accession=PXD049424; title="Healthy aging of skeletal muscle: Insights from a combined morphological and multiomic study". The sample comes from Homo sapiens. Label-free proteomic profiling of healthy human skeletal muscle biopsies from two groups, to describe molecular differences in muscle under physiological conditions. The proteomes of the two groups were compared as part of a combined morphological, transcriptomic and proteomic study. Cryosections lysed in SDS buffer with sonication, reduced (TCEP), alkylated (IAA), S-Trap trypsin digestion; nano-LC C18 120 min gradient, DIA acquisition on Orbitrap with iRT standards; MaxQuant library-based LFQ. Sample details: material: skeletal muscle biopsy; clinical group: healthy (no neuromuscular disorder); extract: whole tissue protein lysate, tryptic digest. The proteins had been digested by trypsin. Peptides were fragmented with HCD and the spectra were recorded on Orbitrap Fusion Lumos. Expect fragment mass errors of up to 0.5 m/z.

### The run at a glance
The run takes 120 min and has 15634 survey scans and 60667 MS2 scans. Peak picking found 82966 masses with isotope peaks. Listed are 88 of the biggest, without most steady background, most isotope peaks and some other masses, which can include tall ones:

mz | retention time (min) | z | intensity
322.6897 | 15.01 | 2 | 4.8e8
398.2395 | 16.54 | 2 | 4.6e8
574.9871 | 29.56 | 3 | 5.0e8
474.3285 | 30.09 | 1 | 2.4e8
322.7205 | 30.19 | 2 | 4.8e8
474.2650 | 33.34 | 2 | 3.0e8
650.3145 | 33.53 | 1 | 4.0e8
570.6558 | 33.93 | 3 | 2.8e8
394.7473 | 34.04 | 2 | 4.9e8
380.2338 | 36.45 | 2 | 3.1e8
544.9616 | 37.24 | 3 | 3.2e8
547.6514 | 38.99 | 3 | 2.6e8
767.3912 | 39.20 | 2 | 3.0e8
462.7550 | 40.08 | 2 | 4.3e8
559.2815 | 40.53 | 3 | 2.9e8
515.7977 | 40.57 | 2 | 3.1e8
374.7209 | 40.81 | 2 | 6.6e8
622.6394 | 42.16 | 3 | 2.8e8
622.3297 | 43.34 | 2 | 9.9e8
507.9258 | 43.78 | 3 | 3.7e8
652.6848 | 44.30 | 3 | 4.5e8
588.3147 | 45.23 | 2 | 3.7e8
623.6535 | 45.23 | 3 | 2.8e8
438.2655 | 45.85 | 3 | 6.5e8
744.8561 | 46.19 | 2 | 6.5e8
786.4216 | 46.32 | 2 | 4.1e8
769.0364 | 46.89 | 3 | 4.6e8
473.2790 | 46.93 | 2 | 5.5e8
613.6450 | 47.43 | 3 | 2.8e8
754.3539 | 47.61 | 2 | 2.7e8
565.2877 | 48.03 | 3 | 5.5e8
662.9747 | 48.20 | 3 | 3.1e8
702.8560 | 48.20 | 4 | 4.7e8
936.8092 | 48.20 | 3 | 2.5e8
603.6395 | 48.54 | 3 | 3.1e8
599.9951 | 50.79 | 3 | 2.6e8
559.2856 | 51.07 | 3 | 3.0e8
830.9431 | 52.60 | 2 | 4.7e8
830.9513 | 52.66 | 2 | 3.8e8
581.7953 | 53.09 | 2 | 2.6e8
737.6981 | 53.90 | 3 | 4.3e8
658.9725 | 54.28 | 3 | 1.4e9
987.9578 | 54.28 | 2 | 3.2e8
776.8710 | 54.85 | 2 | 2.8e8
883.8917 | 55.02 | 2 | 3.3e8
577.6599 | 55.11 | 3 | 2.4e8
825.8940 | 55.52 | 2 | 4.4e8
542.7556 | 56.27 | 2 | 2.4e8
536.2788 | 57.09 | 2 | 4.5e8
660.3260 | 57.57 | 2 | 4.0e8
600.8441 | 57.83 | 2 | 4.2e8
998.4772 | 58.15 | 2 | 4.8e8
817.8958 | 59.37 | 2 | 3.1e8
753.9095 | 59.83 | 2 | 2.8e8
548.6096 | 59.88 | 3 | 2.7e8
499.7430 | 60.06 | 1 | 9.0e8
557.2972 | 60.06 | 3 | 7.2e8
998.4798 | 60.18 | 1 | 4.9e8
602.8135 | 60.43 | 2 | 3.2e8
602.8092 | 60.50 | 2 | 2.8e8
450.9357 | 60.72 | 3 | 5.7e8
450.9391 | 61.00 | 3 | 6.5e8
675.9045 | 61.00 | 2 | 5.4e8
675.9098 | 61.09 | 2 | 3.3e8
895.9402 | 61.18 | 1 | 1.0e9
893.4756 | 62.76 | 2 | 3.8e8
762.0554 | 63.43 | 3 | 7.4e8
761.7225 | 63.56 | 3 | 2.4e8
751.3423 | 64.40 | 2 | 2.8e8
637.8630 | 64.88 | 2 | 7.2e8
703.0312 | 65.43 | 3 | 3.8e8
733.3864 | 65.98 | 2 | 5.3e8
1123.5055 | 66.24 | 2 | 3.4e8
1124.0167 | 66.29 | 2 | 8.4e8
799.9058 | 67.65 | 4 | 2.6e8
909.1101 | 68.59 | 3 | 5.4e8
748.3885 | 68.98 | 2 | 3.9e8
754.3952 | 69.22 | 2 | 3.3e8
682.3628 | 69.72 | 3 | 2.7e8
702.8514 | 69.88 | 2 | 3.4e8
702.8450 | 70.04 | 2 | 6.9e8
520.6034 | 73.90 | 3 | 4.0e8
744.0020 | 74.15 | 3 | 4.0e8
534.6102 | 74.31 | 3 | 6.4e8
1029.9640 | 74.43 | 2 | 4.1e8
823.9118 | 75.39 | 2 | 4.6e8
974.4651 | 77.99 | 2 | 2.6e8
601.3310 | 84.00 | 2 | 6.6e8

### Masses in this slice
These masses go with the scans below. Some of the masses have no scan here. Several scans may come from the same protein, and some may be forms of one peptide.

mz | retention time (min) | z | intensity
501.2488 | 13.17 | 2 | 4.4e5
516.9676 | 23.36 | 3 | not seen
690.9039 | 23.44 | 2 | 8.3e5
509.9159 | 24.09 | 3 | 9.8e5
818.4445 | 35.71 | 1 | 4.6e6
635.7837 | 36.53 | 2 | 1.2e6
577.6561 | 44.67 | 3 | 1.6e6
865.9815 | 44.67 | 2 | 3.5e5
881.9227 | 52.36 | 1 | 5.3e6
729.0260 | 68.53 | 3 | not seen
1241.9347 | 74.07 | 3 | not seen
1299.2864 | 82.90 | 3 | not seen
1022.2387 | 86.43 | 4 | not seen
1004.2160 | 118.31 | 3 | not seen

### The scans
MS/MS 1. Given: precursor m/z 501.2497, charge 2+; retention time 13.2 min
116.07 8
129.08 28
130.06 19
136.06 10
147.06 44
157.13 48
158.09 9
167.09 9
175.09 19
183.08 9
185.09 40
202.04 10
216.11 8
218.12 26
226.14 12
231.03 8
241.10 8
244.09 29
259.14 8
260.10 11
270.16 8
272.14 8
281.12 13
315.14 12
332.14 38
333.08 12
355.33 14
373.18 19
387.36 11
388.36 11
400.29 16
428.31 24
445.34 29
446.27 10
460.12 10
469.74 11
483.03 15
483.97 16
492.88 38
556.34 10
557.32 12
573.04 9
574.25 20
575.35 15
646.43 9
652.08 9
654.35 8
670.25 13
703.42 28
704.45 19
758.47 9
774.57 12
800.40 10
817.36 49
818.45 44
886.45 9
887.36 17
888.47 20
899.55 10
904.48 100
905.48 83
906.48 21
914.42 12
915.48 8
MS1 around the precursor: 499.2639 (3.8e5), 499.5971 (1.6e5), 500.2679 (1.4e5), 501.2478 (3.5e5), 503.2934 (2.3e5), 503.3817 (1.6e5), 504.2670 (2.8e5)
Proposed sequence: PSNEELNAK - 99%
Peak assignments:
  904.48 y8
  817.36 y7
  157.13 a2
  147.06 y1
  185.09 b2
  332.14 y3
  445.34 y4
  703.42 y6
  129.08 y1-H2O
  218.12 y2
  574.25 y5
  887.36 y8-NH3
  281.12 b3-H2O
  670.25 b6
  315.14 y3-NH3
  557.32 y5-NH3 or b5
  446.27 y4 iso1
  800.40 y7-NH3
  556.34 y5-H2O
  886.45 y8-H2O
  167.09 b2-H2O

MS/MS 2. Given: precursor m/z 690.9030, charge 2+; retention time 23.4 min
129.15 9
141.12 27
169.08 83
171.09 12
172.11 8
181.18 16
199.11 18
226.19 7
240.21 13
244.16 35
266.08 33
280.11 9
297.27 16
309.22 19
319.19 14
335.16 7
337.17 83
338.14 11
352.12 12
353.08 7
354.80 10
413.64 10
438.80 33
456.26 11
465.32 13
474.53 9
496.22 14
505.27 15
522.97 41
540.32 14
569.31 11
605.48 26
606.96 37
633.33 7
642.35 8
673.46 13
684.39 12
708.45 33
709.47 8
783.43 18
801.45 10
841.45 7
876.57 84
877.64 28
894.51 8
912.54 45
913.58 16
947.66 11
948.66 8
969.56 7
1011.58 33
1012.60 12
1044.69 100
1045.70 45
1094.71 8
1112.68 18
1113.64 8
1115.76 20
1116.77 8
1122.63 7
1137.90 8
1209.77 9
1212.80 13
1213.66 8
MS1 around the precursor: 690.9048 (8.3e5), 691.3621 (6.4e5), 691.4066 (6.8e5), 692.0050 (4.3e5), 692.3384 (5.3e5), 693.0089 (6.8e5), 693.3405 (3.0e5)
Proposed sequence: PAPAPAPAPAPAKPK - 99%
Peak assignments:
  1044.69 y11
  876.57 y9
  337.17 b4
  169.08 b2
  1045.70 y11 iso1
  522.97 y11²⁺
  606.96 y13²⁺
  244.16 y2
  708.45 y7
  266.08 b3
  438.80 y9²⁺
  877.64 y9 iso1
  141.12 a2
  1115.76 y12
  309.22 a4
  505.27 b6
  319.19 b4-H2O
  540.32 y5
  1212.80 y13
  673.46 b8
  947.66 y10
  569.31 b13²⁺
  354.80 y7²⁺
  129.15 y1-H2O
  474.53 y10²⁺
  948.66 y10 iso1
  1116.77 y12 iso1
  709.47 y7 iso1
  642.35 y14²⁺
  1213.66 y13 iso1
  226.19 y2-H2O
  841.45 b10

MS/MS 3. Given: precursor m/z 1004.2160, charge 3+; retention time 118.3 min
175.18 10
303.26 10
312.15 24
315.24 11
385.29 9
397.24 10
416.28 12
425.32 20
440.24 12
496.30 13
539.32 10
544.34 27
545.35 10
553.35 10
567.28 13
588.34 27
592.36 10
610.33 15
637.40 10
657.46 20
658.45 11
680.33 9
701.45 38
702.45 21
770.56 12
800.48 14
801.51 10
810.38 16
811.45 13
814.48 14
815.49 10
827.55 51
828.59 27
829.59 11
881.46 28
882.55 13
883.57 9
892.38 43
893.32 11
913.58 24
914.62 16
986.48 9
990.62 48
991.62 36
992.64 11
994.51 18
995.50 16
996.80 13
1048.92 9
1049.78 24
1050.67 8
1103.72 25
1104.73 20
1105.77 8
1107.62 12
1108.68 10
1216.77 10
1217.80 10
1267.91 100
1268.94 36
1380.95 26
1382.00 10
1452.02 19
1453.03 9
Proposed sequence: IVPVDIYIPGC[+57.0215]PPTAEALLYGILQLQR at M+1 - 50%
Peak assignments:
  827.55 y7
  990.62 y8
  892.38 y16²⁺
  991.62 y8 iso1
  828.59 y7 iso1
  544.34 y4
  1103.72 y9
  913.58 b8
  1104.73 y9 iso1
  657.46 y5
  914.62 b8 iso1
  800.48 b7
  416.28 y3
  770.56 y6
  303.26 y2
  637.40 b6
  175.18 y1
  545.35 y4 iso1
  1216.77 y10

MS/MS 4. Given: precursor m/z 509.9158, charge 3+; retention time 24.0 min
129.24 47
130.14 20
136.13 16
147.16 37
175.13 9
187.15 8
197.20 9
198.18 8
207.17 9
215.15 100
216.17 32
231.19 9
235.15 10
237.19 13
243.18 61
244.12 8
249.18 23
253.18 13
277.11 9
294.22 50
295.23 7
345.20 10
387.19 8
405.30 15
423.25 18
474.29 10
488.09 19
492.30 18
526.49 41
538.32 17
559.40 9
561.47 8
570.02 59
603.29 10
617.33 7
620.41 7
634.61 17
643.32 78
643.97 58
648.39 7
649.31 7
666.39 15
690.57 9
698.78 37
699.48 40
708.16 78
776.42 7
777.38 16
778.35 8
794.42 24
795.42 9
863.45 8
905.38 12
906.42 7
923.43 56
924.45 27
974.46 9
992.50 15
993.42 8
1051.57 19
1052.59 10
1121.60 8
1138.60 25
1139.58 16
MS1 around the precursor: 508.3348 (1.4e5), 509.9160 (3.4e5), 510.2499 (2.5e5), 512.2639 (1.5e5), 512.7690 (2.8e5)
Proposed sequence: IEFSKEQQDEFK - 99%
Peak assignments:
  215.15 a2
  643.32 y10²⁺
  708.16 y11²⁺
  243.18 b2
  570.02 y9²⁺
  923.43 y7
  294.22 y2
  129.24 y1-H2O
  526.49 y8²⁺
  147.16 y1
  924.45 y7 iso1
  1138.60 y9
  794.42 y6
  1051.57 y8
  423.25 y3
  538.32 y4
  777.38 y6-NH3
  1139.58 y9 iso1
  405.30 y3-H2O
  666.39 y5
  1052.59 y8 iso1
  277.11 y2-NH3
  795.42 y6 iso1
  778.35 y6-NH3 iso1
  1121.60 y9-NH3
  649.31 y5-NH3
  648.39 y5-H2O
  776.42 y6-H2O

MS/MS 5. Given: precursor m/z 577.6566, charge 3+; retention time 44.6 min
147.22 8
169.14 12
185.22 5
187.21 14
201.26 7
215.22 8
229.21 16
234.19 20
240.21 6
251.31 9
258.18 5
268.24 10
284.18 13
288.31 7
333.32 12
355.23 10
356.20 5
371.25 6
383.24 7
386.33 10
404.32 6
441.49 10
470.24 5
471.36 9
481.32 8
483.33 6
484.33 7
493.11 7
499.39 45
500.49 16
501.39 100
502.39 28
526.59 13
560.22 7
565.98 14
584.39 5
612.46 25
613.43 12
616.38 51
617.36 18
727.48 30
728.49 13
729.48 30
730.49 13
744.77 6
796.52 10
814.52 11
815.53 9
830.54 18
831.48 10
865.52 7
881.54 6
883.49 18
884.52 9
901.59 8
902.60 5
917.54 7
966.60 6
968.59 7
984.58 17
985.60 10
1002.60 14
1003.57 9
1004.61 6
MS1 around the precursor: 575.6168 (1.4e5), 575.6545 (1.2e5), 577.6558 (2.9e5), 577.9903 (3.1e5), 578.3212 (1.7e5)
Proposed sequence: KGSLLIDSSTIDPAVSK - 99%
Peak assignments:
  501.39 y5
  616.38 y6
  499.39 b5
  729.48 y7
  727.48 b7
  502.39 y5 iso1
  612.46 b6
  234.19 y2
  830.54 y8
  617.36 y6 iso1
  883.49 b9-H2O
  984.58 b10-H2O
  500.49 b5 iso1
  1002.60 b10
  728.49 b7 iso1
  730.49 y7 iso1
  613.43 b6 iso1
  169.14 b2-NH3
  333.32 y3
  814.52 b8
  386.33 b4
  985.60 b10-H2O iso1
  796.52 b8-H2O
  831.48 y8 iso1
  1003.57 b10 iso1
  251.31 y5²⁺
  884.52 b9-H2O iso1
  471.36 a5
  147.22 y1
  901.59 b9
  481.32 b5-H2O
  917.54 y9
  484.33 y5-NH3
  483.33 y5-H2O
  404.32 y4
  902.60 b9 iso1

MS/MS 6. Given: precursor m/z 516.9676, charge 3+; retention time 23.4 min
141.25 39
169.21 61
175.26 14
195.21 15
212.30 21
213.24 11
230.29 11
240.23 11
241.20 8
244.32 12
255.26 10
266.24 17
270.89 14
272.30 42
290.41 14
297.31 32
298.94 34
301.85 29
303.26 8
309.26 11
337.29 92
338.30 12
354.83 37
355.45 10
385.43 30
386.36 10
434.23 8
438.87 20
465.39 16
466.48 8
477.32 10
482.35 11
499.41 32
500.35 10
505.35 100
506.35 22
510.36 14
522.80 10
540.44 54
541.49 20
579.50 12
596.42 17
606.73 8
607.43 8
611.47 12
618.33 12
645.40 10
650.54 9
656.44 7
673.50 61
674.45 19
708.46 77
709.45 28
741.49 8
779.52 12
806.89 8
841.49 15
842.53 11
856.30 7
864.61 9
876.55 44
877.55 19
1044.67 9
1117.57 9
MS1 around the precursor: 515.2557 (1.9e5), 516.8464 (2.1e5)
Relative to scan 2, the neutral mass is about 168.09 Da heavier. Shared peaks include scan 2's y5, y7, y7²⁺, y9, y9²⁺, y11, y11²⁺ and y13²⁺.
Proposed sequence: PAPAPAPAPAPAPAKPK - 99%
Peak assignments:
  505.35 b6 or b12²⁺
  337.29 b4 or b8²⁺
  708.46 y7
  673.50 b8
  169.21 b2
  540.44 y5
  876.55 y9
  141.25 a2
  354.83 y7²⁺
  709.45 y7 iso1
  438.87 y9²⁺
  541.49 y5 iso1
  674.45 b8 iso1
  877.55 y9 iso1
  266.24 b3
  841.49 b10
  270.89 y5²⁺
  779.52 y8
  244.32 y2
  611.47 y6
  309.26 a4
  477.32 a6
  522.80 y11²⁺
  1044.67 y11
  434.23 b5
  606.73 y13²⁺

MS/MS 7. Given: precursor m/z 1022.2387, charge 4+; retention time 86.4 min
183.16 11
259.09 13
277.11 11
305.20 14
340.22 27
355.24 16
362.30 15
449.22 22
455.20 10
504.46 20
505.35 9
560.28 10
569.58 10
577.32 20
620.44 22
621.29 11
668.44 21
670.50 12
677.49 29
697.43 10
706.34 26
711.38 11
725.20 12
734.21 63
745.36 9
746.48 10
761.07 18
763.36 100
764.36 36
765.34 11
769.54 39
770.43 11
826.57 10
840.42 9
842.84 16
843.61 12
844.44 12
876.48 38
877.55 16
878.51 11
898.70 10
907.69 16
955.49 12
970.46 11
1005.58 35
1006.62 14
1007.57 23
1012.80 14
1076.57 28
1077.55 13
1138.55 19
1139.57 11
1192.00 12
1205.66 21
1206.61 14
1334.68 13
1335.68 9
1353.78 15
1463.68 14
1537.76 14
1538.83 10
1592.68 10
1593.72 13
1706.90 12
Proposed sequence: RPTPPASGNEMTNLAFELDPLELEEEEAELGEQSGSAK - 99%
Peak assignments:
  763.36 y8
  734.21 b14²⁺
  769.54 b15²⁺
  876.48 y9
  1005.58 y10
  677.49 b13²⁺
  1076.57 y11
  706.34 y7
  1007.57 b10
  620.44 b6 or b12²⁺
  449.22 y5
  1205.66 y12
  577.32 y6
  504.46 b10²⁺
  1138.55 b11
  907.69 b17²⁺
  355.24 b3
  877.55 y9 iso1
  1353.78 b13
  362.30 y4
  1206.61 y12 iso1
  1463.68 y14
  305.20 y3
  1537.76 b15
  1006.62 y10 iso1
  1077.55 y11 iso1
  1334.68 y13
  1139.57 b11 iso1
  1538.83 b15 iso1
  560.28 y6-NH3
  746.48 b8-H2O
  1592.68 y15
  745.36 y8-H2O

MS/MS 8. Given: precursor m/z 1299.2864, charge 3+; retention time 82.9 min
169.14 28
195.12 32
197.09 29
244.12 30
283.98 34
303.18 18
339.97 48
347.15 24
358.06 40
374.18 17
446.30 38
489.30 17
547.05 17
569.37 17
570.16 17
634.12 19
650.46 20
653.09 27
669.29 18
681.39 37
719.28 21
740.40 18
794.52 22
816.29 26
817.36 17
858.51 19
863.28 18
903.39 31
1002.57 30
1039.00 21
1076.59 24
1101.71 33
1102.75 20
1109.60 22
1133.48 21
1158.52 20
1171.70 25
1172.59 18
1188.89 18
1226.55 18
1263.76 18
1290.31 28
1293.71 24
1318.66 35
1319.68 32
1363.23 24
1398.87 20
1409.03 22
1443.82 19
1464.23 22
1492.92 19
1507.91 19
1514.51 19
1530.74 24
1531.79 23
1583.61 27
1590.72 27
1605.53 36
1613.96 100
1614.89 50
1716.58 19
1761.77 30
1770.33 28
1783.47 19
Proposed sequence: HGYPLIIYDVFPDAC[+57.0215]KEFQ[+0.9840]DAGEQVVSSPADVAEK - 30%; alternatively HGYPLIIYDVFPDAC[+57.0215]KEFQDAGEQ[+0.9840]VVSSPADVAEK - 25%; alternatively HGYPLIIYDVFPDAC[+57.0215]KEFQDAGEQVVSSPADVAEK at M+1 - 25%
Peak assignments (first sequence):
  358.06 b3
  446.30 y4
  681.39 b6
  1318.66 b11
  1101.71 y11
  1319.68 b11 iso1
  195.12 b2
  903.39 y9
  1002.57 y10
  1761.77 b15
  1770.33 y32²⁺
  816.29 y8
  1171.70 b10
  1363.23 y25²⁺
  347.15 y3
  1530.74 b13
  1531.79 b13 iso1
  794.52 b7
  1102.75 y11 iso1
  1172.59 b10 iso1
  817.36 y8 iso1

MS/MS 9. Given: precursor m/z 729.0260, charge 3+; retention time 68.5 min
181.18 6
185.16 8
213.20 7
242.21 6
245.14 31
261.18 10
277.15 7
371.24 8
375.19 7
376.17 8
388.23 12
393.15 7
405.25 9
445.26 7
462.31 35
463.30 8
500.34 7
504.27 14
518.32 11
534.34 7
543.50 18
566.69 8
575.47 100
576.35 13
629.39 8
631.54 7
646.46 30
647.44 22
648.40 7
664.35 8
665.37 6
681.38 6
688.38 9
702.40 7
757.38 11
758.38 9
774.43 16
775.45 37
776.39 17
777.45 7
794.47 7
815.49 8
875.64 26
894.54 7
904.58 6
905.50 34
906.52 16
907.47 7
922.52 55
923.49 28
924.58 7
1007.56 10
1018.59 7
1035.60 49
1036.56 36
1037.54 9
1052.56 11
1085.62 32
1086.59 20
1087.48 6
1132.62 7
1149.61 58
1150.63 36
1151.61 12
Proposed sequence: KIEFEQ[+0.9840]FLPMM[+15.9949]QAISNNK - 60%; alternatively KIEFEQFLPMM[+15.9949]QAISNNK at M+1 - 25%; alternatively KIEFEQFLP[+15.9949]MMQ[+0.9840]AISNNK - 10%; alternatively KIEFEQFLPM[+15.9949]MQ[+0.9840]AISNNK - 5%
Peak assignments (first sequence):
  575.47 y5 or y10²⁺
  1149.61 y10
  1150.63 y10 iso1
  462.31 y4
  905.50 b7-H2O
  646.46 y6
  774.43 y7
  757.38 y7-NH3
  1052.56 y9
  518.32 b4
  261.18 y2
  463.30 y4 iso1
  371.24 b3
  375.19 y3
  1018.59 b8-H2O
  500.34 b4-H2O
  1132.62 y10-NH3
  445.26 y4-NH3
  242.21 b2

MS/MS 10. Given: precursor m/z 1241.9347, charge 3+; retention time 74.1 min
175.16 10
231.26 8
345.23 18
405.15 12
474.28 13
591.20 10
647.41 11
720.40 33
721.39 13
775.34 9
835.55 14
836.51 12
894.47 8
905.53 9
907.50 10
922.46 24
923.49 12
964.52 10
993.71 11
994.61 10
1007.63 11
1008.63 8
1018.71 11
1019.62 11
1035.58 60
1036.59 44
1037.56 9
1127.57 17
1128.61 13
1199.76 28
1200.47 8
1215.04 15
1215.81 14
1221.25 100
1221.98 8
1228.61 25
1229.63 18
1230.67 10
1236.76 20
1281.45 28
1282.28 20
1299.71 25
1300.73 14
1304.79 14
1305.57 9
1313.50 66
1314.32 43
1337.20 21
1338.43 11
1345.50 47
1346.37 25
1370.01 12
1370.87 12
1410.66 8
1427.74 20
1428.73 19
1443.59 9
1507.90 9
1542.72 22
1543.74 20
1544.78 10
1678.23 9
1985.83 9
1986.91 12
Proposed sequence: KIEFEQFLPM[+15.9949]M[+15.9949]QAISNNKDQATYEDFVEGLR - 98%
Peak assignments:
  1035.58 b8
  1345.50 y23²⁺
  1036.59 b8 iso1
  720.40 y6
  1228.61 y10
  1299.71 y11
  922.46 b7
  1542.72 y13
  1543.74 y13 iso1
  1427.74 y12
  1428.73 y12 iso1
  1229.63 y10 iso1
  345.23 y3
  1127.57 y9
  1300.73 y11 iso1
  835.55 y7
  721.39 y6 iso1
  474.28 y4
  1128.61 y9 iso1
  1986.91 y17 iso1
  923.49 b7 iso1
  647.41 b5
  993.71 y17²⁺
  1018.71 b17-H2O²⁺
  964.52 y8
  175.16 y1
  1985.83 y17
  775.34 b6
  1410.66 y12-NH3
  894.47 a7

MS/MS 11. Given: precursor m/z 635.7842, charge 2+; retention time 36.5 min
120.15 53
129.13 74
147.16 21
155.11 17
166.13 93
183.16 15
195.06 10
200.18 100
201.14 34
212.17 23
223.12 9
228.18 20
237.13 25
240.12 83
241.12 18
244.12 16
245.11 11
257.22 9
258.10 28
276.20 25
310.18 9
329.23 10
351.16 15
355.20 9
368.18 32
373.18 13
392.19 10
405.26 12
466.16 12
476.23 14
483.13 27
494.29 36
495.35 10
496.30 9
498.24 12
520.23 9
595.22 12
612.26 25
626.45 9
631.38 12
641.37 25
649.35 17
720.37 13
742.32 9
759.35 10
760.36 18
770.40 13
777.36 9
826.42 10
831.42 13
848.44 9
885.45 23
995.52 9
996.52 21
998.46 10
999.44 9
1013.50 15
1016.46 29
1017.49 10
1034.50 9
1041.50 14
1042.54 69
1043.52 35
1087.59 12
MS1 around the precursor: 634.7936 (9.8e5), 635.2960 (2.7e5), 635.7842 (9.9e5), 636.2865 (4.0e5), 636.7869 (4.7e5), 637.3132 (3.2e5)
Proposed sequence: EQQDEFKEAF - 99%
Peak assignments:
  166.13 y1
  240.12 b2-H2O
  120.15 Imm-F
  494.29 y4
  368.18 b3-H2O
  1016.46 b8-H2O
  258.10 b2
  483.13 b4-H2O
  237.13 y2
  641.37 y5
  612.26 b5-H2O
  885.45 y7
  760.36 b6-NH3
  1013.50 y8
  476.23 y4-H2O
  770.40 y6
  1087.59 b9-H2O
  495.35 y4 iso1
  759.35 b6-H2O
  777.36 b6
  995.52 y8-H2O
  1034.50 b8

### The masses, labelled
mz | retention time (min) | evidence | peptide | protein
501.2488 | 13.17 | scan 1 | PSNEELNAK | MYL1
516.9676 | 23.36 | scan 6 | PAPAPAPAPAPAPAKPK | MYL1
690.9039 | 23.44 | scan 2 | PAPAPAPAPAPAKPK | MYL1
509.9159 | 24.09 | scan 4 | IEFSKEQQDEFK | MYL1
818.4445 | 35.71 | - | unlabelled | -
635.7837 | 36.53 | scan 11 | EQQDEFKEAF | MYL1
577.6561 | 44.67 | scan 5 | KGSLLIDSSTIDPAVSK | HIBADH
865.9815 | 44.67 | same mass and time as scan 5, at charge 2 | KGSLLIDSSTIDPAVSK | HIBADH
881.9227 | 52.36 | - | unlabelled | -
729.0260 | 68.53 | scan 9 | KIEFEQ[+0.9840]FLPMM[+15.9949]QAISNNK (modification uncertain) | MYL1
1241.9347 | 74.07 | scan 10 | KIEFEQFLPM[+15.9949]M[+15.9949]QAISNNKDQATYEDFVEGLR | MYL1
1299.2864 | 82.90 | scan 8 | HGYPLIIYDVFPDAC[+57.0215]KEFQ[+0.9840]DAGEQVVSSPADVAEK (only a guess) | HIBADH, if the peptide is right
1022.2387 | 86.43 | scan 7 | RPTPPASGNEMTNLAFELDPLELEEEEAELGEQSGSAK | CACNB1
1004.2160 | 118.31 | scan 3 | IVPVDIYIPGC[+57.0215]PPTAEALLYGILQLQR at M+1 (only a guess) | NDUFS7, if the peptide is right

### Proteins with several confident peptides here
- Scans 1, 2, 4, 6, 9, 10 and 11: 7 peptides of Myosin light chain 1/3, skeletal muscle isoform (MYL1, P05976). These scans cover residues 18-34, 45-59 and 98-137 of its 194 residues.